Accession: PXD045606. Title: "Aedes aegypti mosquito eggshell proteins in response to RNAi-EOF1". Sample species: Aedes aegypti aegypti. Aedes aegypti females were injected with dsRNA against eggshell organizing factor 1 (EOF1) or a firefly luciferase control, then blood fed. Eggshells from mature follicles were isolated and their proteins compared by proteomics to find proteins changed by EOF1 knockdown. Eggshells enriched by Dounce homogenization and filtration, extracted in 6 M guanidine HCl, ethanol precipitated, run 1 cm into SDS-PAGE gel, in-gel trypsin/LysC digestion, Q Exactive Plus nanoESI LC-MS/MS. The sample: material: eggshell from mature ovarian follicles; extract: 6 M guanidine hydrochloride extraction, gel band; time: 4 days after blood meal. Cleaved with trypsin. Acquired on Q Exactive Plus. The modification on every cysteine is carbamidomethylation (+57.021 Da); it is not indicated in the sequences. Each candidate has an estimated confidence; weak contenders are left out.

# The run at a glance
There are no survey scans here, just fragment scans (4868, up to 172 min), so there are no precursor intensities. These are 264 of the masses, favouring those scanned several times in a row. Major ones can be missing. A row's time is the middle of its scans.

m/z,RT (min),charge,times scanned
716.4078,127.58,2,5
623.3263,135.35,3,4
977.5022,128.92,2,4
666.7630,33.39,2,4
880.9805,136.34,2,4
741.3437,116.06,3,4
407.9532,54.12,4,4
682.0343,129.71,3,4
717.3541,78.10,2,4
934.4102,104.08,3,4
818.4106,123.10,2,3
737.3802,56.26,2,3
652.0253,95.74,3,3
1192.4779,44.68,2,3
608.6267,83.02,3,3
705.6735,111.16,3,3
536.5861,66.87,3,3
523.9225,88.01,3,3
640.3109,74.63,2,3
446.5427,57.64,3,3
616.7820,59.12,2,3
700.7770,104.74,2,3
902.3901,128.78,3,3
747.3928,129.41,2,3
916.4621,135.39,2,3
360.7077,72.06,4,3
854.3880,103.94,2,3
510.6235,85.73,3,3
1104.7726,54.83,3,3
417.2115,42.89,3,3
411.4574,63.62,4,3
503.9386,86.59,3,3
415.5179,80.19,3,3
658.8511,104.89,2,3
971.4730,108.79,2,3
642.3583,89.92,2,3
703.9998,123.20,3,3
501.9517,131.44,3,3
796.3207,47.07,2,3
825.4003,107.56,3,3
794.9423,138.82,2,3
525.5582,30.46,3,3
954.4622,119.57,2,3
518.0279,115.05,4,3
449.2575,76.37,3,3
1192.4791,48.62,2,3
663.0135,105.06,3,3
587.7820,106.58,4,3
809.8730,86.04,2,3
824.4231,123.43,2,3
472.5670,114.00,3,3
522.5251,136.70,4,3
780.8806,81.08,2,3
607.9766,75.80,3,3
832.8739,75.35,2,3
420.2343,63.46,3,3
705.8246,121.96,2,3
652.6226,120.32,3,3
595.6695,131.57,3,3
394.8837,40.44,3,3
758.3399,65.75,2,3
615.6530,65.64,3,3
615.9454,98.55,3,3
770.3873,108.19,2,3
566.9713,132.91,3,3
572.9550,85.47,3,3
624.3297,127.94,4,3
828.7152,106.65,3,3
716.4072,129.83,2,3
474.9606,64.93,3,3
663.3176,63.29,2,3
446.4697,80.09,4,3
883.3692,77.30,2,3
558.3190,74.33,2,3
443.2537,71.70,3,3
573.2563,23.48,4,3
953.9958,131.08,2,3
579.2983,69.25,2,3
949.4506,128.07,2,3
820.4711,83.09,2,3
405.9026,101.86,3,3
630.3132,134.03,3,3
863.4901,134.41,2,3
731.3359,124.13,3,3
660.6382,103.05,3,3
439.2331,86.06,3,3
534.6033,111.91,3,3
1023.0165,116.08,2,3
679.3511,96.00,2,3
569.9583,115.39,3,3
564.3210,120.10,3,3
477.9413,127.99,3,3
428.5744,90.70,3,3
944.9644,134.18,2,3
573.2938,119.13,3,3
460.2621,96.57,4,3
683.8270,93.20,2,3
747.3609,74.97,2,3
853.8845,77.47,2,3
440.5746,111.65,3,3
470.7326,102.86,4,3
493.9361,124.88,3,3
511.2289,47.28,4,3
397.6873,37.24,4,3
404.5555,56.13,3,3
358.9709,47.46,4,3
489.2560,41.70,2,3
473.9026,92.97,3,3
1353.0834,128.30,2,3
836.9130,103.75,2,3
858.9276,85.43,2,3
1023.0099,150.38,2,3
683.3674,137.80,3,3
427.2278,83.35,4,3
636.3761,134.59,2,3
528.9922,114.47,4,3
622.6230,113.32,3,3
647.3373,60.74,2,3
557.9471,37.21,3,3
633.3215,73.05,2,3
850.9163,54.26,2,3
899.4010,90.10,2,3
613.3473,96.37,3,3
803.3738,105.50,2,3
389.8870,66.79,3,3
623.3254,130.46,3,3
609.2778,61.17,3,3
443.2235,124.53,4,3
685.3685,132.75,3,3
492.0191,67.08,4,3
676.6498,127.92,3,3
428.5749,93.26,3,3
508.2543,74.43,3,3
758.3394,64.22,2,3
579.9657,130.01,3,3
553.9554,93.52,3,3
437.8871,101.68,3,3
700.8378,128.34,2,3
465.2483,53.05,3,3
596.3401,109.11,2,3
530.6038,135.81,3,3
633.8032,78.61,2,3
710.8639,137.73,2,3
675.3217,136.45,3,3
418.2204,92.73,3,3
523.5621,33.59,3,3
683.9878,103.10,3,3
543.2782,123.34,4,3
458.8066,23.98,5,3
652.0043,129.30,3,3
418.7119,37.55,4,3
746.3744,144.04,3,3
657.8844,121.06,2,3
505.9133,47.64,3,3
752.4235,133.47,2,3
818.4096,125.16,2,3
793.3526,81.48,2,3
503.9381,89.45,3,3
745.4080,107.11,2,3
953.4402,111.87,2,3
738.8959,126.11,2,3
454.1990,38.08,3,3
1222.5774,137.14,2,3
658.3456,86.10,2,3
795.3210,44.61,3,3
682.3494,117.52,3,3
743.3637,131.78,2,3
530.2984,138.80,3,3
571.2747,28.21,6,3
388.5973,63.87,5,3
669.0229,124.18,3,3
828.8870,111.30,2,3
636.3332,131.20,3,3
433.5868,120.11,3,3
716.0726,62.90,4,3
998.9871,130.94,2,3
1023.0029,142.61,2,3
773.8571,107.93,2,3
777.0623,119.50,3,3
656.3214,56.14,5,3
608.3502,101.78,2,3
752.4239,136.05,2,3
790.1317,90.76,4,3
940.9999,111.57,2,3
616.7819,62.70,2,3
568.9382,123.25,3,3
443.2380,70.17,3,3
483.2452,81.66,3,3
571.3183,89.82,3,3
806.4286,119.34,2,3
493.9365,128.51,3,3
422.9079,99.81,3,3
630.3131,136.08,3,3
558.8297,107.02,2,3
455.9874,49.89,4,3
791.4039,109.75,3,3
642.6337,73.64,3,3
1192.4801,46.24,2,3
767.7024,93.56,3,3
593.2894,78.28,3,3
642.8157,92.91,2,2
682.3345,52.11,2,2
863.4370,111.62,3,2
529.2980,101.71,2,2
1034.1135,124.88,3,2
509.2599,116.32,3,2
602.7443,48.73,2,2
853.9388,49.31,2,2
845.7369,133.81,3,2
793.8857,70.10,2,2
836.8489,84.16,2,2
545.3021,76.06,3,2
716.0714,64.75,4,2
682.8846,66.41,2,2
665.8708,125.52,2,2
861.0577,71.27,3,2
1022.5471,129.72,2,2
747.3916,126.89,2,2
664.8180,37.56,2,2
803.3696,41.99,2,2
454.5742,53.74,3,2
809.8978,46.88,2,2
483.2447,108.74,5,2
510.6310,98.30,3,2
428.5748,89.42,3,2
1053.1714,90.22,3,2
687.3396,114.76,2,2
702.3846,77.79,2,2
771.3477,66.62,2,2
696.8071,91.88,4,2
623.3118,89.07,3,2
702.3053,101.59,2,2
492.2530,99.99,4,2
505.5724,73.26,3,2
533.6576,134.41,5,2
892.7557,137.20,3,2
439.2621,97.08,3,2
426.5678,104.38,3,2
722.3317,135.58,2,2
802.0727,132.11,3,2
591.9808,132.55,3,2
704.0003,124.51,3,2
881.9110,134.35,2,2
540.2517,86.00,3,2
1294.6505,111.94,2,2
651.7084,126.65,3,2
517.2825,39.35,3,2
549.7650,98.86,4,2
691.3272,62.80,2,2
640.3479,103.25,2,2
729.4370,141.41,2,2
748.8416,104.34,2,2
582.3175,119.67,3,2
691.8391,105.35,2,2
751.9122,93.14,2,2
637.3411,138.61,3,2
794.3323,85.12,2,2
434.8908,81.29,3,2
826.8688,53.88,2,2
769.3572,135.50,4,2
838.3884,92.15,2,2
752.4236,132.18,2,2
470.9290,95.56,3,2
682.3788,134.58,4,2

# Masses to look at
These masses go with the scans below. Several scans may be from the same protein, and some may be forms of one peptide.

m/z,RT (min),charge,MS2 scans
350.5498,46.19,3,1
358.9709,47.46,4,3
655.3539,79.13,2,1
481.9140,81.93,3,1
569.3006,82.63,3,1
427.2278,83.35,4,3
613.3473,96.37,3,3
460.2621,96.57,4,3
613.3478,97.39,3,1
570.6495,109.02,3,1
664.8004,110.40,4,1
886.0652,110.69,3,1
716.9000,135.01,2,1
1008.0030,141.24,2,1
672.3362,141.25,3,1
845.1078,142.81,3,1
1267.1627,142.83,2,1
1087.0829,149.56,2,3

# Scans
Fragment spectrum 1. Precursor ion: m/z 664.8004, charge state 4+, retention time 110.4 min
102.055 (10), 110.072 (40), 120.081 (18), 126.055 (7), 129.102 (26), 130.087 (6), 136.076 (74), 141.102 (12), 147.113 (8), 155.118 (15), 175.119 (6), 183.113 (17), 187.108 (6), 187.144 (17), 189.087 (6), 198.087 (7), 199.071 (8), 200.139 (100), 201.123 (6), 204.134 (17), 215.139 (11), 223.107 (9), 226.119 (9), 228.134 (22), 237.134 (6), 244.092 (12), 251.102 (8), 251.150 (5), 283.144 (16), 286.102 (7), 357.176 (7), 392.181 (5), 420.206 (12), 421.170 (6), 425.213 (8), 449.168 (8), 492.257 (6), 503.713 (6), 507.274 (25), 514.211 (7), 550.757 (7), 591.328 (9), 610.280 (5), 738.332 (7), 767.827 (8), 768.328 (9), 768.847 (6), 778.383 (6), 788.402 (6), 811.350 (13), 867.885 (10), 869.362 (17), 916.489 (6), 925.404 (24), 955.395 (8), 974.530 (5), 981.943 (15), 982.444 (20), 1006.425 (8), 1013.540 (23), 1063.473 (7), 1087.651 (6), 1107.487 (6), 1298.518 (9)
Top hit: NIESSYLDLSHVYEHGNYDSEGK
How sure: 0.99
Other possibilities: none
From: AAEL000507-PA (AaeL_AAEL000507, Q17P51)
Interpreted peaks: 200.139 (a2); 136.076 (immonium Y); 110.072 (immonium H); 129.102 (y1-H2O); 925.404 (y16++); 228.134 (b2); 982.444 (y17++ iso1); 204.134 (y2); 183.113 (internal LS-H2O); 869.362 (y8); 981.943 (y17++); 811.350 (y14++); 420.206 (y4); 102.055 (immonium E); 867.885 (y15++); 768.328 (y13++ iso1); 1298.518 (y11); 223.107 (internal SY-CO); 1006.425 (y9); 147.113 (y1); 767.827 (y13++); 251.102 (internal SY); 357.176 (b3); 1063.473 (y18++); 738.332 (y19+++); 514.211 (b5-NH3); 201.123 (internal LS); 187.108 (y2-NH3); 130.087 (y1-NH3); 503.713 (y9++); 237.134 (internal HV); 392.181 (internal YLD)

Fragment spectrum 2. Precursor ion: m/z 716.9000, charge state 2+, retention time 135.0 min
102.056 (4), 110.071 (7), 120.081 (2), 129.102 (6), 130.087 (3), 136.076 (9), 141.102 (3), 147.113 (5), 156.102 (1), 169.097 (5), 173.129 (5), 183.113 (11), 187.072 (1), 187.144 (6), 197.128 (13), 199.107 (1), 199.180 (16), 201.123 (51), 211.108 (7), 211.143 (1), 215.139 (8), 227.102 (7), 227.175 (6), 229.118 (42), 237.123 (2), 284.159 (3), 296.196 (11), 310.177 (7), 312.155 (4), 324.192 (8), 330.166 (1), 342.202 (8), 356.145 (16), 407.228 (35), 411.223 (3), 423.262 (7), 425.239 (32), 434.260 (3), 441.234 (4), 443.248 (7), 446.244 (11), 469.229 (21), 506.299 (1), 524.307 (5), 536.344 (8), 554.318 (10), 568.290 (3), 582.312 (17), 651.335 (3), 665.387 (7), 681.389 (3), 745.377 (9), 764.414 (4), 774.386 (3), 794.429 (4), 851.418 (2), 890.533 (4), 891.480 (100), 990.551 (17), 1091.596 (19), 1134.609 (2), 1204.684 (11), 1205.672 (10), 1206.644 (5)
Top hit: EVLTVPEELLYK
How sure: 0.99
Other possibilities: none
From: AAEL008797-PA (AaeL_AAEL008797, A0A1S4FKT8)
Interpreted peaks: 891.480 (y7); 201.123 (a2); 229.118 (b2); 425.239 (b4-H2O); 469.229 (internal PEEL); 1091.596 (y9); 582.312 (internal PEELL); 990.551 (y8); 199.180 (internal LL-CO); 356.145 (internal PEE); 197.128 (internal VP); 1204.684 (y10); 446.244 (y7++); 136.076 (immonium Y); 745.377 (internal PEELLY); 324.192 (b3-H2O); 536.344 (y4); 215.139 (internal LT); 342.202 (b3); 423.262 (y3); 227.102 (internal PE); 211.108 (b2-H2O); 310.177 (y2); 443.248 (b4); 665.387 (y5); 129.102 (y1-H2O); 187.144 (internal LT-CO); 227.175 (internal LL); 147.113 (y1); 524.307 (b5-H2O); 102.056 (a1); 794.429 (y6); 130.087 (y1-NH3); 199.107 (internal PE-CO)

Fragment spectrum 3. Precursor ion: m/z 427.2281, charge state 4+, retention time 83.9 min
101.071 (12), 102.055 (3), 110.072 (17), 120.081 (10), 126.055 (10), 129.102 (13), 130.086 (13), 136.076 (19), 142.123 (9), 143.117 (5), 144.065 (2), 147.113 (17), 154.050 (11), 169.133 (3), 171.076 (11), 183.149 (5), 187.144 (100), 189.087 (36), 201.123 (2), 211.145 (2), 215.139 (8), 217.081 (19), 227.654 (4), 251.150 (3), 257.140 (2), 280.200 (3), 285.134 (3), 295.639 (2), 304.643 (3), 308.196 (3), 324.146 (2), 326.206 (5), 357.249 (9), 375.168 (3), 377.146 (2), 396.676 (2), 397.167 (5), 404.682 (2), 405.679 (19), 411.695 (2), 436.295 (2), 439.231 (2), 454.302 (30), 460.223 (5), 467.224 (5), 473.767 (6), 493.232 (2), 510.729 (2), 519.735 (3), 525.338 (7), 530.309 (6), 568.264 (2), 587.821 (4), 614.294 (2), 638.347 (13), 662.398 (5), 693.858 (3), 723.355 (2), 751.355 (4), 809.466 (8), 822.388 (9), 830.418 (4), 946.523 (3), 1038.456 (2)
Top hit: TISETDLHFHAPPIK
How sure: 0.99
Other possibilities: none
From: AAEL008797-PA (AaeL_AAEL008797, A0A1S4FKT8)
Interpreted peaks: 187.144 (a2); 189.087 (internal SE-CO); 454.302 (y4); 217.081 (internal SE); 110.072 (immonium H); 147.113 (y1); 638.347 (y11++); 129.102 (y1-H2O); 130.086 (y1-NH3); 120.081 (immonium F); 357.249 (y3); 809.466 (y7); 215.139 (b2); 525.338 (y5); 530.309 (y9++); 473.767 (y8++); 662.398 (y6); 183.149 (internal PI-CO); 467.224 (internal TDLH); 227.654 (y4++); 587.821 (y10++); 102.055 (immonium E); 308.196 (internal PPI); 285.134 (internal HF); 946.523 (y8); 693.858 (y12-H2O++); 251.150 (internal LH); 211.145 (internal PI); 436.295 (y4-H2O); 257.140 (internal HF-CO); 201.123 (internal IS); 493.232 (internal HFHA)

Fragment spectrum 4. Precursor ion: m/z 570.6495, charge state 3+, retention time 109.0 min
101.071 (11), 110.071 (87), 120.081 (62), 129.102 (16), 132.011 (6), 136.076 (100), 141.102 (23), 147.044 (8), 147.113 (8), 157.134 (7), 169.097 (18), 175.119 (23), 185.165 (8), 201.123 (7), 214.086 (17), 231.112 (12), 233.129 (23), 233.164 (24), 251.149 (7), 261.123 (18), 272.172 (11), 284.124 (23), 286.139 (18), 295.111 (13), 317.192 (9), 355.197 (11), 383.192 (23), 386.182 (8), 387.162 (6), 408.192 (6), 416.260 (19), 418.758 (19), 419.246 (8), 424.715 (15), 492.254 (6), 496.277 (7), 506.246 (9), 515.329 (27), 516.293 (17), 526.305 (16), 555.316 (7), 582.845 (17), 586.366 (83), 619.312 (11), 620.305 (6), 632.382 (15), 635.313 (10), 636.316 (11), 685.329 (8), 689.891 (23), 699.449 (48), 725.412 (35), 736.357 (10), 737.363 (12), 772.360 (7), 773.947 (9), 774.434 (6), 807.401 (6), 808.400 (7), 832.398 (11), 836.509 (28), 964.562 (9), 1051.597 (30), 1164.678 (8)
Top hit: YPADVISQHLAVVAAR
How sure: 0.99
Other possibilities: none
From: AAEL008797-PA (AaeL_AAEL008797, A0A1S4FKT8)
Interpreted peaks: 136.076 (immonium Y); 110.071 (immonium H); 586.366 (y6); 699.449 (y7); 725.412 (y14++); 1051.597 (y10); 836.509 (y8); 515.329 (y5); 284.124 (internal PAD); 233.129 (a2); 383.192 (internal PADV); 175.119 (y1); 141.102 (internal PA-CO); 689.891 (y13++); 416.260 (y4); 418.758 (y8++); 261.123 (b2); 286.139 (internal ADV); 169.097 (internal PA); 582.845 (y11++); 516.293 (y15+++); 526.305 (y10++); 632.382 (y12++); 101.071 (immonium Q); 317.192 (y3); 506.246 (b9++); 964.562 (y9); 1164.678 (y11); 496.277 (internal PADVI); 201.123 (internal IS); 251.149 (internal HL)

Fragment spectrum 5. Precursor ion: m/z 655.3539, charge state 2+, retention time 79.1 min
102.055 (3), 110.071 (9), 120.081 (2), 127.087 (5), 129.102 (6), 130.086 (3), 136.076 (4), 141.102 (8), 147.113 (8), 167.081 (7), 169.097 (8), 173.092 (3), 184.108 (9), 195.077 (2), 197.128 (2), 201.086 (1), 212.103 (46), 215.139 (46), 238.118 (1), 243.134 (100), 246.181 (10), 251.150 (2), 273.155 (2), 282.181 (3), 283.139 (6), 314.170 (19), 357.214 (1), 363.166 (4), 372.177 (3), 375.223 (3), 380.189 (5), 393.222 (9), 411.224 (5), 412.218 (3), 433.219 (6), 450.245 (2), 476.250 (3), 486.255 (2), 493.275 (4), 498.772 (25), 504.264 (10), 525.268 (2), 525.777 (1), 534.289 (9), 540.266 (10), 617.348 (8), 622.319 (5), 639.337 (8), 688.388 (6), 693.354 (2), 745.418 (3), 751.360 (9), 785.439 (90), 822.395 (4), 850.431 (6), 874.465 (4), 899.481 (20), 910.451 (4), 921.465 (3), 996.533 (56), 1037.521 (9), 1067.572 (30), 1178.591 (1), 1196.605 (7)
Top hit: IEAPNPALEEVK
How sure: 0.99
Other possibilities: none
From: AAEL008797-PA (AaeL_AAEL008797, A0A1S4FKT8)
Interpreted peaks: 243.134 (b2); 785.439 (y7); 996.533 (y9); 215.139 (a2); 212.103 (internal PN); 1067.572 (y10); 498.772 (y9++); 899.481 (y8); 314.170 (b3); 246.181 (y2); 504.264 (y4); 540.266 (internal PALEE); 393.222 (y7++); 184.108 (internal PN-CO); 534.289 (y10++); 617.348 (y5); 147.113 (y1); 639.337 (internal PALEEV); 141.102 (internal AP-CO); 169.097 (internal AP); 1196.605 (y11); 129.102 (y1-H2O); 283.139 (internal APN); 688.388 (y6); 411.224 (b4); 380.189 (internal APNP); 622.319 (b6); 493.275 (internal PNPAL); 282.181 (internal PAL); 130.086 (y1-NH3); 372.177 (internal LEE); 102.055 (immonium E); 173.092 (internal EA-CO); 375.223 (y3); 693.354 (b7); 450.245 (y8++); 525.268 (b5); 486.255 (y4-H2O); 525.777 (y10-NH3++); 201.086 (internal EA); 357.214 (y3-H2O)

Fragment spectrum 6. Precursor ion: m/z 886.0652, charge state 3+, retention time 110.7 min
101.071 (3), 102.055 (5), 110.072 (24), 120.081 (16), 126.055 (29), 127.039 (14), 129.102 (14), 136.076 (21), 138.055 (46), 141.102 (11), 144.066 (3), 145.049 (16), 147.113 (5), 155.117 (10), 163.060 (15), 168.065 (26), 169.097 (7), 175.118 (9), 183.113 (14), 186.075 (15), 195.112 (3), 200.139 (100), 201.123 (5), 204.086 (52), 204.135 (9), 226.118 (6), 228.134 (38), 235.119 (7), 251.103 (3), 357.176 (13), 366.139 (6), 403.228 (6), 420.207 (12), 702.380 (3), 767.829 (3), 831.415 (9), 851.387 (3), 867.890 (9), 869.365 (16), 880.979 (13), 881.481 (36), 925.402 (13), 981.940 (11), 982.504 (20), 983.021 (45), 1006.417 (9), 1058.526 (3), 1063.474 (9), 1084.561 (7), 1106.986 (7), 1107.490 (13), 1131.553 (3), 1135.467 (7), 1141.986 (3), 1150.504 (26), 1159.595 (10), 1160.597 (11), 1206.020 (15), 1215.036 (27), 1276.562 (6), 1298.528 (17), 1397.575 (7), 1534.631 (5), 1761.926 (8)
The same neutral mass as scan 1, in a different charge state and at about the same time. The peaks in common include scan 1's y8, y9, y11, y13++, y15++, y16++, y17++ and y18++.
Top hit: NIESSYLDLSHVYEHGNYDSEGK
How sure: 0.99
Other possibilities: none
From: AAEL000507-PA (AaeL_AAEL000507, Q17P51)
Interpreted peaks: 200.139 (a2); 228.134 (b2); 1215.036 (y21++); 1150.504 (y20++); 110.072 (immonium H); 136.076 (immonium Y); 1298.528 (y11); 869.365 (y8); 1206.020 (y21-H2O++); 183.113 (internal LS-H2O); 129.102 (y1-H2O); 925.402 (y16++); 1107.490 (y19++ iso1); 357.176 (b3); 420.207 (y4); 981.940 (y17++); 1063.474 (y18++); 204.135 (y2); 1006.417 (y9); 867.890 (y15++); 1135.467 (y10); 1106.986 (y19++); 1397.575 (y12); 1534.631 (y13); 147.113 (y1); 102.055 (immonium E); 201.123 (internal LS); 251.103 (internal SY); 1141.986 (y20-NH3++); 767.829 (y13++)

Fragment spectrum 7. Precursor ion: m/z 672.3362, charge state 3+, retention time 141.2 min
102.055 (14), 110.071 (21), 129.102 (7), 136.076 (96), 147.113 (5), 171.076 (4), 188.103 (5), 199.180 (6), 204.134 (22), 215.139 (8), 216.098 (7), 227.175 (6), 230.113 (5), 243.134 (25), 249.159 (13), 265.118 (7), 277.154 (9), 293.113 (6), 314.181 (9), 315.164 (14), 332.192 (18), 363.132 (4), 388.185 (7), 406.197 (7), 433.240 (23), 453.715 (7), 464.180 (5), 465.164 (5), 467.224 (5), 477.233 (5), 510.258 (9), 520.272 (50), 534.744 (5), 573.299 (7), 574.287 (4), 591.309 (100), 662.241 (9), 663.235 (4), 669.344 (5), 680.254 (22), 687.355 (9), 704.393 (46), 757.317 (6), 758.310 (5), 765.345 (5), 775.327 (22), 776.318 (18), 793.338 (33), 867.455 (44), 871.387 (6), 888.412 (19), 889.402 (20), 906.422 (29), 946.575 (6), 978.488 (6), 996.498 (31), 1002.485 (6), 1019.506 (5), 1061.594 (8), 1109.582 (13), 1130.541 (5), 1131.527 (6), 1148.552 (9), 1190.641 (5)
Top hit: NTM[Oxidation]TTDILLEYLASTQGK
How sure: 0.99
Other possibilities: none
From: AAEL000507-PA (AaeL_AAEL000507, Q17P51)
Interpreted peaks: 591.309 (y6); 136.076 (immonium Y); 520.272 (y5); 704.393 (y7); 867.455 (y8); 793.338 (b7); 996.498 (y9); 906.422 (b8); 243.134 (internal LE); 433.240 (y4); 680.254 (b6); 204.134 (y2); 775.327 (b7-H2O); 889.402 (b8-NH3); 888.412 (b8-H2O); 332.192 (y3); 776.318 (b7-NH3); 315.164 (y3-NH3); 102.055 (immonium E); 249.159 (internal YL-CO); 1109.582 (y10); 314.181 (y3-H2O); 277.154 (internal YL); 662.241 (b6-H2O); 1148.552 (b10); 215.139 (internal LE-CO); 129.102 (y1-H2O); 406.197 (internal LEY); 265.118 (internal EY-CO); 388.185 (internal ASTQ); 573.299 (y6-H2O); 216.098 (b2); 199.180 (internal IL-CO); 1002.485 (b9-NH3); 1131.527 (b10-NH3); 978.488 (y9-H2O); 227.175 (internal IL); 293.113 (internal EY); 230.113 (internal TQ); 465.164 (internal M[Oxidation]TTD); 1130.541 (b10-H2O); 477.233 (internal EYLA); 765.345 (a7); 1019.506 (b9); 188.103 (a2); 147.113 (y1); 464.180 (b4); 574.287 (y6-NH3); 363.132 (b3)

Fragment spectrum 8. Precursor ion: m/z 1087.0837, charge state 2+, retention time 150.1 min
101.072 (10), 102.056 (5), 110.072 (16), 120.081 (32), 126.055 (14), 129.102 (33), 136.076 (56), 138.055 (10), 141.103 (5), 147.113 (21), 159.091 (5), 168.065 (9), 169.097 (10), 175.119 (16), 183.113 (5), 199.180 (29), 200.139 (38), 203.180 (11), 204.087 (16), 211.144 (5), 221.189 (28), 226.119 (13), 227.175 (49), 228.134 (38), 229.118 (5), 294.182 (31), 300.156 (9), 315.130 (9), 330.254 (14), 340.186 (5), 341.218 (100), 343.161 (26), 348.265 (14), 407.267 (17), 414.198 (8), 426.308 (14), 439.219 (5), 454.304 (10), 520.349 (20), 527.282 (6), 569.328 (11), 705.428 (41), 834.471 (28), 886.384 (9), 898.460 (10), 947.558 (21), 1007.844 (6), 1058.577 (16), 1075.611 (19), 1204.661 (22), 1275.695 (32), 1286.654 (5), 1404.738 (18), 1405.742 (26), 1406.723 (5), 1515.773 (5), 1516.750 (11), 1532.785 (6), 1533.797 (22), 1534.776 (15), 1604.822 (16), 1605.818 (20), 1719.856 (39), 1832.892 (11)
Top hit: LLNIDAQEAEQLEGQLLFK at M+1
How sure: 0.90
Other possibilities: none
From: AAEL006138-PA (AaeL_AAEL006138, A0A1S4FCW2)
Interpreted peaks: 341.218 (b3); 227.175 (b2); 705.428 (y6); 200.139 (internal LN-CO); 228.134 (internal LN); 129.102 (y1-H2O); 1275.695 (y11); 120.081 (immonium F); 294.182 (y2); 199.180 (a2); 834.471 (y7); 343.161 (internal NID); 1405.742 (y12 iso1); 1533.797 (y13 iso1); 1204.661 (y10); 147.113 (y1); 947.558 (y8); 520.349 (y4); 1075.611 (y9); 1404.738 (y12); 407.267 (y3); 1058.577 (y9-NH3); 426.308 (a4); 569.328 (b5); 101.072 (immonium Q); 454.304 (b4); 315.130 (internal DAQ); 300.156 (internal IDA); 414.198 (internal NIDA); 1532.785 (y13); 1515.773 (y13-NH3); 102.056 (immonium E); 229.118 (internal ID)

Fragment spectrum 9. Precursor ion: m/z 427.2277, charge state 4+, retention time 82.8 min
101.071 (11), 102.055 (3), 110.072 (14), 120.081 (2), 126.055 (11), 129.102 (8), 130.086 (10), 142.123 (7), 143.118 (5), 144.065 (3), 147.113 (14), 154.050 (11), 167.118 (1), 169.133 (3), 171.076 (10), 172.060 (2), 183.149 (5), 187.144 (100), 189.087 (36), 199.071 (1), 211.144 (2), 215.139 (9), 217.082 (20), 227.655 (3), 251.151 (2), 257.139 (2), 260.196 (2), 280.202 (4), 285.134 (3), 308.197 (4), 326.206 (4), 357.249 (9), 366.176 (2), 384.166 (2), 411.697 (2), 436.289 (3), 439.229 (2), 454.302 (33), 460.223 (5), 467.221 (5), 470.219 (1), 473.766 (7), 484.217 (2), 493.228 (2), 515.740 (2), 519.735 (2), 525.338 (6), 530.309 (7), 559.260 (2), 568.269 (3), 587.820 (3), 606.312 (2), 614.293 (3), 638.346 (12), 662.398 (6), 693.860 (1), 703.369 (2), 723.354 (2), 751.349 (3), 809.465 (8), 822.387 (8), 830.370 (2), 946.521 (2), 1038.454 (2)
Same precursor as scan 3. Recurring here: that scan's y5, y6, y7, y8, y8++, y9++, y10++ and y11++.
Top hit: TISETDLHFHAPPIK
How sure: 0.99
Other possibilities: none
From: AAEL008797-PA (AaeL_AAEL008797, A0A1S4FKT8)
Interpreted peaks: 187.144 (a2); 189.087 (internal SE-CO); 454.302 (y4); 217.082 (internal SE); 110.072 (immonium H); 147.113 (y1); 638.346 (y11++); 130.086 (y1-NH3); 215.139 (b2); 357.249 (y3); 129.102 (y1-H2O); 809.465 (y7); 473.766 (y8++); 530.309 (y9++); 662.398 (y6); 525.338 (y5); 467.221 (internal TDLH); 183.149 (internal PI-CO); 308.197 (internal PPI); 285.134 (internal HF); 587.820 (y10++); 436.289 (y4-H2O); 227.655 (y4++); 102.055 (immonium E); 946.521 (y8); 493.228 (internal HFHA); 251.151 (internal LH); 260.196 (y2); 120.081 (immonium F); 211.144 (internal PI); 257.139 (internal HF-CO); 366.176 (internal DLH); 199.071 (internal SE-H2O); 693.860 (y12-H2O++)

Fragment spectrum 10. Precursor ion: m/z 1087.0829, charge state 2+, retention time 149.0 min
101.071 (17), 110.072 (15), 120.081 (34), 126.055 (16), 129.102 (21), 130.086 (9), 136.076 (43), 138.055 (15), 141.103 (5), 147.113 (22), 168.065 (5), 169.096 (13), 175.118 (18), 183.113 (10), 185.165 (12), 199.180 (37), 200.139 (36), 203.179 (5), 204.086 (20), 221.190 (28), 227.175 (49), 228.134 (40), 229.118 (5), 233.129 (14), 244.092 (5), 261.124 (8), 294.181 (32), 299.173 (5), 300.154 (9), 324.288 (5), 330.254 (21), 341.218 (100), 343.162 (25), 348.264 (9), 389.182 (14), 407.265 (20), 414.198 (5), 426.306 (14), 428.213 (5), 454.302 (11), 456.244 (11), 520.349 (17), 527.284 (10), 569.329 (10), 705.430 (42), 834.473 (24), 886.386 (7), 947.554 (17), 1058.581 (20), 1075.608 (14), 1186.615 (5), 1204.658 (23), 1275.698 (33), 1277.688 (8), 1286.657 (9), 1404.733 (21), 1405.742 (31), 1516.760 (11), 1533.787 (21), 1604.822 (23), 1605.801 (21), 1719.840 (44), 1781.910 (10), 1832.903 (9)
Top hit: LLNIDAEEAEQLEGQLLFK
How sure: 0.90
Other possibilities: none
From: Vitellogenin-A1 (VGA1, Q16927)
Interpreted peaks: 341.218 (b3); 227.175 (b2); 1719.840 (y15); 705.430 (y6); 228.134 (internal LN); 199.180 (a2); 200.139 (internal LN-CO); 120.081 (immonium F); 1275.698 (y11); 294.181 (y2); 1405.742 (y12 iso1); 343.162 (internal NID); 834.473 (y7); 1204.658 (y10); 1604.822 (y14); 147.113 (y1); 1533.787 (y13); 129.102 (y1-H2O); 1404.733 (y12); 407.265 (y3); 1058.581 (y9-NH3); 520.349 (y4); 947.554 (y8); 101.071 (immonium Q); 1075.608 (y9); 426.306 (a4); 454.302 (b4); 1516.760 (y13-NH3); 456.244 (internal LNID); 569.329 (b5); 130.086 (y1-NH3); 300.154 (internal IDA); 299.173 (internal GQL); 428.213 (internal QLEG); 414.198 (internal NIDA); 229.118 (internal ID)

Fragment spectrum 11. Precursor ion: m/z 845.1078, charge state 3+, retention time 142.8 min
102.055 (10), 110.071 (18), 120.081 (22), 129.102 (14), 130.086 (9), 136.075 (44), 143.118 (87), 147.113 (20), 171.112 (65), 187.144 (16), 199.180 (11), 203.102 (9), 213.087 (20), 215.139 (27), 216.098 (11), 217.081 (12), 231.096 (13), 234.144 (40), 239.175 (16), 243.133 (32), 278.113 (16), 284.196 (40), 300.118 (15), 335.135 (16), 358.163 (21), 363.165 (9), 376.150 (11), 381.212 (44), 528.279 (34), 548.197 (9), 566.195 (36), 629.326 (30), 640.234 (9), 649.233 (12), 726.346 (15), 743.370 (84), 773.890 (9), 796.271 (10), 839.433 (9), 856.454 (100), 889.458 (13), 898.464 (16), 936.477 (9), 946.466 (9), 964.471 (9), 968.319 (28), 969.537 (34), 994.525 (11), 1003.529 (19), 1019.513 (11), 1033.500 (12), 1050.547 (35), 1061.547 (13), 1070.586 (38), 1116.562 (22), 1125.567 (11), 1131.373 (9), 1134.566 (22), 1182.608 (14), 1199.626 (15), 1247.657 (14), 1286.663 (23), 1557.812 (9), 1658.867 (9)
Top hit: GLLEDPIHTGTLSETLINTFFSK
How sure: 0.99
Other possibilities: none
From: AAEL000507-PA (AaeL_AAEL000507, Q17P51)
Interpreted peaks: 856.454 (y7); 143.118 (a2); 743.370 (y6); 171.112 (b2); 381.212 (y3); 284.196 (b3); 234.144 (y2); 1070.586 (y9); 969.537 (y8); 528.279 (y4); 243.133 (internal LE); 629.326 (y5); 215.139 (internal TL); 1286.663 (y11); 1134.566 (b11); 1116.562 (b11-H2O); 120.081 (immonium F); 358.163 (internal LED); 147.113 (y1); 213.087 (internal DP); 1003.529 (b19++); 110.071 (immonium H); 187.144 (internal TL-CO); 898.464 (y16++); 726.346 (y6-NH3); 1199.626 (y10); 129.102 (y1-H2O); 1247.657 (b12); 1182.608 (y10-NH3); 231.096 (internal ET); 889.458 (y16-H2O++); 217.081 (internal SE); 994.525 (b19-H2O++); 1125.567 (y20++); 216.098 (internal NT); 102.055 (immonium E); 839.433 (b16++); 1658.867 (y15); 130.086 (y1-NH3); 773.890 (b15-H2O++); 363.165 (internal NTF); 1557.812 (y14); 203.102 (internal ET-CO)

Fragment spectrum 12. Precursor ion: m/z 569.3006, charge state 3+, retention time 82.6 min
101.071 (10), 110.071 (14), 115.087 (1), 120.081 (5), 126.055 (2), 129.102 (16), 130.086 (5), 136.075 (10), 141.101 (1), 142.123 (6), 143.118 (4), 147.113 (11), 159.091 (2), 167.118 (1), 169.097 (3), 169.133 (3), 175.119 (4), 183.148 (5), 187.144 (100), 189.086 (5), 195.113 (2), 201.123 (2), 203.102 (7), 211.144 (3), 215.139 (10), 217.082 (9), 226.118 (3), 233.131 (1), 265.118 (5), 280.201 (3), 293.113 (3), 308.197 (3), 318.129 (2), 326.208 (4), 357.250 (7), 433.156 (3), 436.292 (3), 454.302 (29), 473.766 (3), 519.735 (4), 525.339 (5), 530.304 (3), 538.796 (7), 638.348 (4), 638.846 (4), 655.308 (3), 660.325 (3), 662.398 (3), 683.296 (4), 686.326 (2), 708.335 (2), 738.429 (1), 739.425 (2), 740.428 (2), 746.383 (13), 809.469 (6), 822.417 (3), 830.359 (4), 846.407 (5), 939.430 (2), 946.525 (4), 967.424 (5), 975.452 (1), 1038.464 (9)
The same neutral mass as scan 9, in a different charge state and at about the same time. Shared peaks include that scan's y4, y5, y6, y7, y8, y8++, y9++ and y11++.
Top hit: TISETDLHFHAPPIK
How sure: 0.99
Other possibilities: none
From: AAEL008797-PA (AaeL_AAEL008797, A0A1S4FKT8)
Interpreted peaks: 187.144 (a2); 454.302 (y4); 129.102 (y1-H2O); 110.071 (immonium H); 746.383 (y13++); 147.113 (y1); 215.139 (b2); 217.082 (internal SE); 357.250 (y3); 809.469 (y7); 120.081 (immonium F); 189.086 (internal SE-CO); 183.148 (internal PI-CO); 525.339 (y5); 130.086 (y1-NH3); 946.525 (y8); 638.846 (y11++ iso1); 638.348 (y11++); 530.304 (y9++); 662.398 (y6); 436.292 (y4-H2O); 473.766 (y8++); 169.097 (internal AP); 433.156 (internal SETD); 308.197 (internal PPI); 211.144 (internal PI); 201.123 (internal IS); 318.129 (internal SET); 195.113 (internal PP); 167.118 (internal PP-CO); 141.101 (internal AP-CO)

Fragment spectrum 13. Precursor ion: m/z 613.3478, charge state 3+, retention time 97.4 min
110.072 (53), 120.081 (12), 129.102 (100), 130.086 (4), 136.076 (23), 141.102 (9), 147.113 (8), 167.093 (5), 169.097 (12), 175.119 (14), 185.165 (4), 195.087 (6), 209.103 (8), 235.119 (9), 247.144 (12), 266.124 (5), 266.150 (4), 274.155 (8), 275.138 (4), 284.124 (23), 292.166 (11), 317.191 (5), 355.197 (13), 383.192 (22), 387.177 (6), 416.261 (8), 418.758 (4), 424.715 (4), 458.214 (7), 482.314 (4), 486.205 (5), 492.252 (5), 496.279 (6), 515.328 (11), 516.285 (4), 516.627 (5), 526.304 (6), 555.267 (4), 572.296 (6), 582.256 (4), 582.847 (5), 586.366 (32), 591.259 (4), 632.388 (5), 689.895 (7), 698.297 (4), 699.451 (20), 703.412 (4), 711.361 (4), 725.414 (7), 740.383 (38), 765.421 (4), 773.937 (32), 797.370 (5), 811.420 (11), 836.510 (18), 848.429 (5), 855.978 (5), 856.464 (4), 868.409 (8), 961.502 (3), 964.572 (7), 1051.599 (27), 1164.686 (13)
Against scan 4, the neutral mass is about 128.09 Da heavier. Shared peaks include that scan's y8++, y9, y10, y10++, y11, y11++, y13++ and y14++.
Top hit: KYPADVISQHLAVVAAR
How sure: 0.99
Other possibilities: none
From: AAEL008797-PA (AaeL_AAEL008797, A0A1S4FKT8)
Interpreted peaks: 110.072 (immonium H); 773.937 (y15++); 586.366 (y6); 1051.599 (y10); 284.124 (internal PAD); 136.076 (immonium Y); 383.192 (internal PADV); 699.451 (y7); 836.510 (y8); 175.119 (y1); 1164.686 (y11); 169.097 (internal PA); 292.166 (b2); 515.328 (y5); 141.102 (internal PA-CO); 274.155 (b2-H2O); 416.261 (y4); 725.414 (y14++); 689.895 (y13++); 964.572 (y9); 526.304 (y10++); 496.279 (internal PADVI); 582.847 (y11++); 266.124 (internal QH); 317.191 (y3); 418.758 (y8++); 856.464 (b8-H2O); 275.138 (b2-NH3); 765.421 (y15-NH3++)

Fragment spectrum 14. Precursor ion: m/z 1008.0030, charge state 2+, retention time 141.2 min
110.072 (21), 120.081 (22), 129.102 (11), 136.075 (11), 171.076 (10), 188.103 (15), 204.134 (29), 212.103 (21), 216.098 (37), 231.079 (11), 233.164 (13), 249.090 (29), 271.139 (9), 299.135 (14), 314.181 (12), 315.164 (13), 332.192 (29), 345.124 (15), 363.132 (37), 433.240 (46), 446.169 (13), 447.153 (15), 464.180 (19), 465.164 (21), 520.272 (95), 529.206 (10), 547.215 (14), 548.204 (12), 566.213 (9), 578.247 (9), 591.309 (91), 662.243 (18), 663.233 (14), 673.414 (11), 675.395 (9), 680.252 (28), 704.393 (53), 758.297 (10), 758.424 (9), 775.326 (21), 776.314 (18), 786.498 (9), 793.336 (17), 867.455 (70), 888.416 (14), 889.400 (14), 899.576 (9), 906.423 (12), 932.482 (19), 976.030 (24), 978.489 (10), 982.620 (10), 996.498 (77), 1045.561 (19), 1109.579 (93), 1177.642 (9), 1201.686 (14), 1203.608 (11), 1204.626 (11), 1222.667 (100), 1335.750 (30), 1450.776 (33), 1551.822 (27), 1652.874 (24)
The same neutral mass as scan 7, in a different charge state and at about the same time. Shared peaks include scan 7's y3, y4, y5, y6, y7, y8, y9 and y10.
Top hit: NTM[Oxidation]TTDILLEYLASTQGK
How sure: 0.99
Other possibilities: none
From: AAEL000507-PA (AaeL_AAEL000507, Q17P51)
Interpreted peaks: 1222.667 (y11); 520.272 (y5); 1109.579 (y10); 591.309 (y6); 996.498 (y9); 867.455 (y8); 704.393 (y7); 433.240 (y4); 216.098 (b2); 363.132 (b3); 1450.776 (y13); 1335.750 (y12); 204.134 (y2); 249.090 (internal TM[Oxidation]); 332.192 (y3); 680.252 (b6); 1551.822 (y14); 1652.874 (y15); 465.164 (internal M[Oxidation]TTD); 775.326 (b7-H2O); 464.180 (b4); 662.243 (b6-H2O); 776.314 (b7-NH3); 793.336 (b7); 188.103 (a2); 345.124 (b3-H2O); 447.153 (b4-NH3); 888.416 (b8-H2O); 889.400 (b8-NH3); 663.233 (b6-NH3); 547.215 (b5-H2O); 299.135 (b3-CH4SO); 315.164 (y3-NH3); 446.169 (b4-H2O); 906.423 (b8); 548.204 (b5-NH3); 314.181 (y3-H2O); 129.102 (y1-H2O); 136.075 (immonium Y); 231.079 (internal TM[Oxidation]-H2O); 978.489 (y9-H2O)

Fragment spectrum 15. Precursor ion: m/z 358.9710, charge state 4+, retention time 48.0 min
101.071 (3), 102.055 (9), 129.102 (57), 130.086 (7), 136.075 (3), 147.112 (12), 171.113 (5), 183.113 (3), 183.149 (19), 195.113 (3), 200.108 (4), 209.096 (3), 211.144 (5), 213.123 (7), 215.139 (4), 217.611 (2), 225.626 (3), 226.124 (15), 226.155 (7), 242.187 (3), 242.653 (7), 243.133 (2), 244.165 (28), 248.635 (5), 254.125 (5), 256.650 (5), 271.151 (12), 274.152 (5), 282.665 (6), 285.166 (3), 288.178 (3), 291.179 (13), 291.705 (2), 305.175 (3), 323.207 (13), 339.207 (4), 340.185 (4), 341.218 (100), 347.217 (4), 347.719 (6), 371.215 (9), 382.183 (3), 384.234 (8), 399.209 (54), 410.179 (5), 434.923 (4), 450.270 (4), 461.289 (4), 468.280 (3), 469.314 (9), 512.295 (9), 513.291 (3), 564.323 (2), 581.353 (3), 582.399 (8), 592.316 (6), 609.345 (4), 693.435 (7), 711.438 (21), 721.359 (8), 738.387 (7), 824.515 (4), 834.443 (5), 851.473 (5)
Top hit: LNRQPIELKPPK
How sure: 0.99
Other possibilities: none
From: AAEL008797-PA (AaeL_AAEL008797, A0A1S4FKT8)
Interpreted peaks: 341.218 (y3); 129.102 (y1-H2O); 399.209 (internal NRQ); 244.165 (y2); 711.438 (y6); 183.149 (internal PI-CO); 323.207 (y3-H2O); 147.112 (y1); 271.151 (internal NR); 512.295 (b4); 469.314 (y4); 102.055 (immonium E); 384.234 (b3); 582.399 (y5); 226.155 (y2-H2O); 130.086 (y1-NH3); 693.435 (y6-H2O); 592.316 (b5-NH3); 851.473 (b7); 834.443 (b7-NH3); 211.144 (internal PI); 256.650 (b4++); 171.113 (y3++); 340.185 (internal PIE); 461.289 (y8++); 609.345 (b5); 347.217 (y6-H2O++); 824.515 (y7); 215.139 (internal IE-CO); 305.175 (b5++); 285.166 (internal RQ); 581.353 (a5); 195.113 (internal PP); 468.280 (internal ELKP); 101.071 (immonium Q); 242.187 (internal LK); 291.705 (y5++); 243.133 (internal IE)

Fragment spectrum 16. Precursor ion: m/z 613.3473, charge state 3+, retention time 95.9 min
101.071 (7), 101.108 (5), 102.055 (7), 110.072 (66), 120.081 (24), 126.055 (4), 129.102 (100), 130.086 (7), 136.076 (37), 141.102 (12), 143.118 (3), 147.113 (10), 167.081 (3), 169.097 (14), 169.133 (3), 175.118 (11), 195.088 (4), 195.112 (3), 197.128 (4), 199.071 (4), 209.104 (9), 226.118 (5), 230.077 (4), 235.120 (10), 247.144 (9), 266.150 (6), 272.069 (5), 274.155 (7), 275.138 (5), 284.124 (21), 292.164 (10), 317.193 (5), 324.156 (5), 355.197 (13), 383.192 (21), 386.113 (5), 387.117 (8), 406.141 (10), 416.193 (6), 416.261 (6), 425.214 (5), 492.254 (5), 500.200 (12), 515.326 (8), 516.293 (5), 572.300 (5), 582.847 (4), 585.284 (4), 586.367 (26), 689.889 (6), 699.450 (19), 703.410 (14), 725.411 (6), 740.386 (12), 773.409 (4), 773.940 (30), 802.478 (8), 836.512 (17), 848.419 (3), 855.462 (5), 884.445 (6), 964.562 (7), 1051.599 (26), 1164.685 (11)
The same precursor as scan 13, but 2 min earlier. The peaks in common include that scan's y8, y9, y10, y11, y11++, y13++, y14++ and y15++.
Top hit: KYPADVISQHLAVVAAR
How sure: 0.99
Other possibilities: none
From: AAEL008797-PA (AaeL_AAEL008797, A0A1S4FKT8)
Interpreted peaks: 110.072 (immonium H); 136.076 (immonium Y); 773.940 (y15++); 1051.599 (y10); 586.367 (y6); 383.192 (internal PADV); 284.124 (internal PAD); 699.450 (y7); 836.512 (y8); 169.097 (internal PA); 141.102 (internal PA-CO); 1164.685 (y11); 175.118 (y1); 292.164 (b2); 515.326 (y5); 101.071 (immonium Q); 964.562 (y9); 274.155 (b2-H2O); 416.261 (y4); 689.889 (y13++); 725.411 (y14++); 275.138 (b2-NH3); 317.193 (y3); 855.462 (y16++); 101.108 (a1); 516.293 (y15+++); 582.847 (y11++); 195.112 (b3++)

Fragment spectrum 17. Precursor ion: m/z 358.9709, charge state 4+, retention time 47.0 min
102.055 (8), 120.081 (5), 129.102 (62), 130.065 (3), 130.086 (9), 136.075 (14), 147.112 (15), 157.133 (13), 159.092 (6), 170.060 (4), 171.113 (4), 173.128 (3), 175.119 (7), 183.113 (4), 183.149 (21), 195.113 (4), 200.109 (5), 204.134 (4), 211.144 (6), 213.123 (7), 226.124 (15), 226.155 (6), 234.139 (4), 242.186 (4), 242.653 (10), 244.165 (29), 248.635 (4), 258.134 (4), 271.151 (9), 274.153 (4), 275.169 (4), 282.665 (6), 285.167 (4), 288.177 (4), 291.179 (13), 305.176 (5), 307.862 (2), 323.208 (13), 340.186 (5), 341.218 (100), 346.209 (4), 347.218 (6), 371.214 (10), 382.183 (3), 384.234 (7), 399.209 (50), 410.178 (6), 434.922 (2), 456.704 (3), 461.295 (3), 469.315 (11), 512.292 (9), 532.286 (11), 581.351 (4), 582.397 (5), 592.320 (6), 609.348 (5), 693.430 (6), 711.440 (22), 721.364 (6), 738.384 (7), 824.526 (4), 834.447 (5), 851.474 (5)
Same precursor as scan 15. Recurring here: that scan's y2, y3, y3++, y4, y5, y6, y7 and y8++.
Top hit: LNRQPIELKPPK
How sure: 0.99
Other possibilities: none
From: AAEL008797-PA (AaeL_AAEL008797, A0A1S4FKT8)
Interpreted peaks: 341.218 (y3); 129.102 (y1-H2O); 399.209 (internal NRQ); 244.165 (y2); 711.440 (y6); 147.112 (y1); 323.208 (y3-H2O); 469.315 (y4); 512.292 (b4); 130.086 (y1-NH3); 102.055 (immonium E); 384.234 (b3); 592.320 (b5-NH3); 226.155 (y2-H2O); 347.218 (y6-H2O++); 693.430 (y6-H2O); 582.397 (y5); 305.176 (b5++); 340.186 (internal PIE); 834.447 (b7-NH3); 609.348 (b5); 851.474 (b7); 581.351 (a5); 824.526 (y7); 171.113 (y3++); 461.295 (y8++); 307.862 (y8+++)

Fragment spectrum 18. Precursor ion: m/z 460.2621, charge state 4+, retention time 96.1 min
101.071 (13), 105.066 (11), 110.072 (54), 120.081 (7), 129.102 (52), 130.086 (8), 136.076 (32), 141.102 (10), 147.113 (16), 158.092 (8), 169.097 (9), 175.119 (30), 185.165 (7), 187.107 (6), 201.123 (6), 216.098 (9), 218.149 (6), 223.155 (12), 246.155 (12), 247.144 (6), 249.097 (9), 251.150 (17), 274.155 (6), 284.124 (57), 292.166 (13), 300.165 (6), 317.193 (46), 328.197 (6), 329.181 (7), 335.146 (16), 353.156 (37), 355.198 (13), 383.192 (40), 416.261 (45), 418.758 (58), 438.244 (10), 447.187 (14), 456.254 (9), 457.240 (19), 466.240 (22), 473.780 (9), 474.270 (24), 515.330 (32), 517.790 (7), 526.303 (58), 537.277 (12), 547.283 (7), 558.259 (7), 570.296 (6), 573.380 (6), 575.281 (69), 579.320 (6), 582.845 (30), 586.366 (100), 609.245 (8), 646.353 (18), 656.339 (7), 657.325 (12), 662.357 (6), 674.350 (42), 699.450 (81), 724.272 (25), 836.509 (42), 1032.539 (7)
The same neutral mass as scan 16, in a different charge state and at about the same time. Shared peaks include that scan's y1, y3, y4, y5, y6, y7, y8 and y11++.
Top hit: KYPADVISQHLAVVAAR
How sure: 0.99
Other possibilities: none
From: AAEL008797-PA (AaeL_AAEL008797, A0A1S4FKT8)
Interpreted peaks: 586.366 (y6); 699.450 (y7); 575.281 (b5); 526.303 (y10++); 418.758 (y8++); 284.124 (internal PAD); 110.072 (immonium H); 317.193 (y3); 416.261 (y4); 836.509 (y8); 674.350 (b6); 383.192 (internal PADV); 353.156 (internal SQH); 136.076 (immonium Y); 515.330 (y5); 582.845 (y11++); 175.119 (y1); 474.270 (y9-NH3++); 466.240 (internal ISQH); 646.353 (a6); 251.150 (internal HL); 335.146 (internal SQH-H2O); 447.187 (internal YPAD); 292.166 (b2); 101.071 (immonium Q); 657.325 (b6-NH3); 223.155 (internal HL-CO); 246.155 (y2); 141.102 (internal PA-CO); 216.098 (internal SQ); 169.097 (internal PA); 158.092 (y1-NH3); 656.339 (b6-H2O); 558.259 (b5-NH3); 517.790 (y10-NH3++); 547.283 (a5); 329.181 (internal ISQ); 662.357 (b12++); 570.296 (b10++); 300.165 (y3-NH3); 274.155 (b2-H2O); 201.123 (internal IS)

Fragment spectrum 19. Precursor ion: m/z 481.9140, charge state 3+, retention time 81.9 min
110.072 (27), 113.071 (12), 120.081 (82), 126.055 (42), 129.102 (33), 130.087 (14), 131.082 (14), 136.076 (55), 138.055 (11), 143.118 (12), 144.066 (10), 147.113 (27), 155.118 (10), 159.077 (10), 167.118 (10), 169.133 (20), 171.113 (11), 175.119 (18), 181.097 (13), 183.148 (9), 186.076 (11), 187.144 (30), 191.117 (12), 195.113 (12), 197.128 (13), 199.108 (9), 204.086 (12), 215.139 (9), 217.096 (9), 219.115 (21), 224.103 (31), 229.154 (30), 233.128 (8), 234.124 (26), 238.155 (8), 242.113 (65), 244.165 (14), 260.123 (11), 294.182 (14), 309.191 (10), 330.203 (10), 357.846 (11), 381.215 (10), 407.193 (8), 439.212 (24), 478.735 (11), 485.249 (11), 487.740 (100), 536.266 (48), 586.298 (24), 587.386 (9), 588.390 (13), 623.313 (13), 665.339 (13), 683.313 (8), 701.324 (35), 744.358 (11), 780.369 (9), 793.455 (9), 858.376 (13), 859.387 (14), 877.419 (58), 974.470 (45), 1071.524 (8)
Top hit: ASTLPPPDFHSFK
How sure: 0.99
Other possibilities: none
From: AAEL008797-PA (AaeL_AAEL008797, A0A1S4FKT8)
Interpreted peaks: 487.740 (y8++); 120.081 (immonium F); 242.113 (b3-H2O); 877.419 (y7); 536.266 (y9++); 974.470 (y8); 129.102 (y1-H2O); 187.144 (internal TL-CO); 147.113 (y1); 110.072 (immonium H); 439.212 (y7++); 131.082 (a2); 130.087 (y1-NH3); 294.182 (y2); 665.339 (y5); 197.128 (internal TL-H2O); 195.113 (internal PP); 478.735 (y8-H2O++); 260.123 (b3); 159.077 (b2); 167.118 (internal PP-CO); 381.215 (y3); 780.369 (y6); 215.139 (internal TL); 407.193 (internal PPPD); 1071.524 (y9)

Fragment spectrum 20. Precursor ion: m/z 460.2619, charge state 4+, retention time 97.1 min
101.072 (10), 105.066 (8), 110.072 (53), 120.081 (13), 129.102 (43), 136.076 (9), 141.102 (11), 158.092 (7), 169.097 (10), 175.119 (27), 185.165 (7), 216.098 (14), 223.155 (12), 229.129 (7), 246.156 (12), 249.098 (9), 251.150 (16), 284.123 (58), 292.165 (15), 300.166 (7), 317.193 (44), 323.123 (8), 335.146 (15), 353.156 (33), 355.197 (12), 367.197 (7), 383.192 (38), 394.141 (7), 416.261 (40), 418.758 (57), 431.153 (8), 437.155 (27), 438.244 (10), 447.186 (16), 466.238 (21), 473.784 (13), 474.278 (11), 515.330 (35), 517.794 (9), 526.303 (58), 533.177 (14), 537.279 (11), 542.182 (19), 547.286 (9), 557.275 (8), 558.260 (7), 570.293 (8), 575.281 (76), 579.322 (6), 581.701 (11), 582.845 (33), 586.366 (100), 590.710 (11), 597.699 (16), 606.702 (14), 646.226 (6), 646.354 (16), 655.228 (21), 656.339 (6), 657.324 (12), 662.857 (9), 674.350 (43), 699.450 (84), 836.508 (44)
The same precursor as scan 18. Shared peaks include scan 18's y4, y5, y6, y7, y8, y8++, y10++ and y11++.
Top hit: KYPADVISQHLAVVAAR
How sure: 0.99
Other possibilities: none
From: AAEL008797-PA (AaeL_AAEL008797, A0A1S4FKT8)
Interpreted peaks: 586.366 (y6); 699.450 (y7); 575.281 (b5); 284.123 (internal PAD); 526.303 (y10++); 418.758 (y8++); 110.072 (immonium H); 317.193 (y3); 836.508 (y8); 674.350 (b6); 416.261 (y4); 383.192 (internal PADV); 515.330 (y5); 582.845 (y11++); 353.156 (internal SQH); 175.119 (y1); 466.238 (internal ISQH); 447.186 (internal YPAD); 646.354 (a6); 251.150 (internal HL); 335.146 (internal SQH-H2O); 292.165 (b2); 216.098 (internal SQ); 246.156 (y2); 223.155 (internal HL-CO); 657.324 (b6-NH3); 141.102 (internal PA-CO); 474.278 (y9-NH3++); 101.072 (immonium Q); 169.097 (internal PA); 136.076 (immonium Y); 517.794 (y10-NH3++); 547.286 (a5); 570.293 (b10++); 557.275 (b5-H2O); 300.166 (y3-NH3); 229.129 (y2-NH3); 558.260 (b5-NH3); 158.092 (y1-NH3); 656.339 (b6-H2O)

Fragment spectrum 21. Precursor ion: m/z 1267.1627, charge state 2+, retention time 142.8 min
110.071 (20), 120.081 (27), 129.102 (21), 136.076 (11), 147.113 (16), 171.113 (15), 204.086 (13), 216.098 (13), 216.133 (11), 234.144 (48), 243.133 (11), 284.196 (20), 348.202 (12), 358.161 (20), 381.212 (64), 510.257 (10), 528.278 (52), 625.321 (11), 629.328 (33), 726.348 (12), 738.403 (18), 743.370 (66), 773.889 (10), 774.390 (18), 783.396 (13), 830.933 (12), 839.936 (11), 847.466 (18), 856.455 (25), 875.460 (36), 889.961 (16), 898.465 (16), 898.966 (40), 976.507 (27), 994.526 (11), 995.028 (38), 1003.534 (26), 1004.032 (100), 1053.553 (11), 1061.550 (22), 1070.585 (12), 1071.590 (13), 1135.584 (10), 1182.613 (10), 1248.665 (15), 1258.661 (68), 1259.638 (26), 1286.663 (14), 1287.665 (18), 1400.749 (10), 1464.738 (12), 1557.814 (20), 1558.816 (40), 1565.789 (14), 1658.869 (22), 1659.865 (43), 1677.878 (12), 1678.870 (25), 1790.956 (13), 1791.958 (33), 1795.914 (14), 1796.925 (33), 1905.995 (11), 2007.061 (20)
The same neutral mass as scan 11, at another charge and at about the same time. Shared peaks include scan 11's y5, y6, y7, y9, y11, y14, y15 and y16++.
Top hit: GLLEDPIHTGTLSETLINTFFSK
How sure: 0.99
Other possibilities: none
From: AAEL000507-PA (AaeL_AAEL000507, Q17P51)
Interpreted peaks: 743.370 (y6); 381.212 (y3); 528.278 (y4); 234.144 (y2); 1659.865 (b16-H2O); 875.460 (b8); 629.328 (y5); 976.507 (b9); 120.081 (immonium F); 856.455 (y7); 1678.870 (b16 iso1); 1658.869 (y15); 129.102 (y1-H2O); 358.161 (internal LED); 284.196 (b3); 110.071 (immonium H); 1557.814 (y14); 1287.665 (y11 iso1); 738.403 (b7); 847.466 (a8); 774.390 (b15-H2O++ iso1); 147.113 (y1); 898.465 (y16++); 171.113 (b2); 1795.914 (y16); 1286.663 (y11); 1790.956 (b17); 216.098 (internal NT); 1071.590 (y9 iso1); 726.348 (y6-NH3); 1677.878 (b16); 1070.585 (y9); 348.202 (internal PIH); 625.321 (b6); 243.133 (internal LE); 216.133 (y2-H2O); 1053.553 (y9-NH3); 994.526 (b19-H2O++); 1182.613 (y10-NH3); 773.889 (b15-H2O++); 510.257 (b5-H2O)

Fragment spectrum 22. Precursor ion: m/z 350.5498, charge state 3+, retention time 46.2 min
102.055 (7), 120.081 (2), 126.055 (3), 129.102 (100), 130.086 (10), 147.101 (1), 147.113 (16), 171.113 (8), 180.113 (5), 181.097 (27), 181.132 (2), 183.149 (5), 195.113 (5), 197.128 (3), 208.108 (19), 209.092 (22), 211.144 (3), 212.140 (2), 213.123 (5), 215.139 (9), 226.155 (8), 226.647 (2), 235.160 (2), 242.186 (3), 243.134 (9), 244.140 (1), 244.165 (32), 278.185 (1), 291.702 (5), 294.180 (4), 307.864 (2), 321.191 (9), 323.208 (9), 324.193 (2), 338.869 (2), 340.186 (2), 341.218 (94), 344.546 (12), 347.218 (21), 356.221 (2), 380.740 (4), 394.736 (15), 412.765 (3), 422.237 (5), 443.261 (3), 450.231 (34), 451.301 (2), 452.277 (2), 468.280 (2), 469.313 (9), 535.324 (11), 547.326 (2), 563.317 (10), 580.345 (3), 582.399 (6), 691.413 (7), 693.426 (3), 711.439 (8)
Relative to scan 17, the neutral mass is about 383.23 Da lighter. The peaks in common include scan 17's y1, y2, y3, y3++, y4, y5, y6 and y8+++.
Top hit: QPIELKPPK
How sure: 0.99
Other possibilities: none
From: AAEL008797-PA (AaeL_AAEL008797, A0A1S4FKT8)
Interpreted peaks: 129.102 (y1-H2O); 341.218 (y3); 450.231 (b4-H2O); 244.165 (y2); 209.092 (b2-NH3); 347.218 (y6-H2O++); 208.108 (b2-H2O); 147.113 (y1); 394.736 (b7-H2O++); 344.546 (parent-H2O+++); 130.086 (y1-NH3); 563.317 (b5-H2O); 323.208 (y3-H2O); 215.139 (internal IE-CO); 243.134 (internal IE); 321.191 (b3-H2O); 469.313 (y4); 226.155 (y2-H2O); 171.113 (y3++); 711.439 (y6); 102.055 (immonium E); 691.413 (b6-H2O); 582.399 (y5); 195.113 (internal PP); 291.702 (y5++); 183.149 (internal PI-CO); 242.186 (internal LK); 412.765 (y7++); 443.261 (b8-H2O++); 693.426 (y6-H2O); 211.144 (internal PI); 451.301 (y4-H2O); 356.221 (y6++); 340.186 (internal PIE); 468.280 (internal ELKP); 324.193 (y3-NH3); 307.864 (y8+++); 235.160 (y4++); 226.647 (y4-NH3++)

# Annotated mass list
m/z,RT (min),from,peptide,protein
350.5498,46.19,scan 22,QPIELKPPK,AAEL008797-PA (A0A1S4FKT8)
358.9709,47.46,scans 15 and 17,LNRQPIELKPPK,AAEL008797-PA (A0A1S4FKT8)
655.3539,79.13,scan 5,IEAPNPALEEVK,AAEL008797-PA (A0A1S4FKT8)
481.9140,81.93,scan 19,ASTLPPPDFHSFK,AAEL008797-PA (A0A1S4FKT8)
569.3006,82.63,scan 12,TISETDLHFHAPPIK,AAEL008797-PA (A0A1S4FKT8)
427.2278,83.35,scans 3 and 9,TISETDLHFHAPPIK,AAEL008797-PA (A0A1S4FKT8)
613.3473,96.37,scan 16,KYPADVISQHLAVVAAR,AAEL008797-PA (A0A1S4FKT8)
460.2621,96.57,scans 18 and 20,KYPADVISQHLAVVAAR,AAEL008797-PA (A0A1S4FKT8)
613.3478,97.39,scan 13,KYPADVISQHLAVVAAR,AAEL008797-PA (A0A1S4FKT8)
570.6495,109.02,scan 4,YPADVISQHLAVVAAR,AAEL008797-PA (A0A1S4FKT8)
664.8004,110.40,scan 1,NIESSYLDLSHVYEHGNYDSEGK,AAEL000507-PA (Q17P51)
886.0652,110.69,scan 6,NIESSYLDLSHVYEHGNYDSEGK,AAEL000507-PA (Q17P51)
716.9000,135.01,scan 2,EVLTVPEELLYK,AAEL008797-PA (A0A1S4FKT8)
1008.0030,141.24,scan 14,NTM[Oxidation]TTDILLEYLASTQGK,AAEL000507-PA (Q17P51)
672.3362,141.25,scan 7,NTM[Oxidation]TTDILLEYLASTQGK,AAEL000507-PA (Q17P51)
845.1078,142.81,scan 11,GLLEDPIHTGTLSETLINTFFSK,AAEL000507-PA (Q17P51)
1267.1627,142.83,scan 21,GLLEDPIHTGTLSETLINTFFSK,AAEL000507-PA (Q17P51)
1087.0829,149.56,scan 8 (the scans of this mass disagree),LLNIDAQEAEQLEGQLLFK at M+1,AAEL006138-PA (A0A1S4FCW2)

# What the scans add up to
- Scans 1, 6, 7, 11, 14 and 21: 3 peptides of AAEL000507-PA (AaeL_AAEL000507, Q17P51). These scans cover residues 46-63, 260-282 and 431-453 of its 627 residues.
- Scans 2, 3, 4, 5, 9, 12, 13, 15, 16, 17, 18, 19, 20 and 22: 8 peptides of AAEL008797-PA (AaeL_AAEL008797, A0A1S4FKT8). These scans cover residues 37-49, 106-122, 125-139, 146-169 and 201-212 of its 301 residues.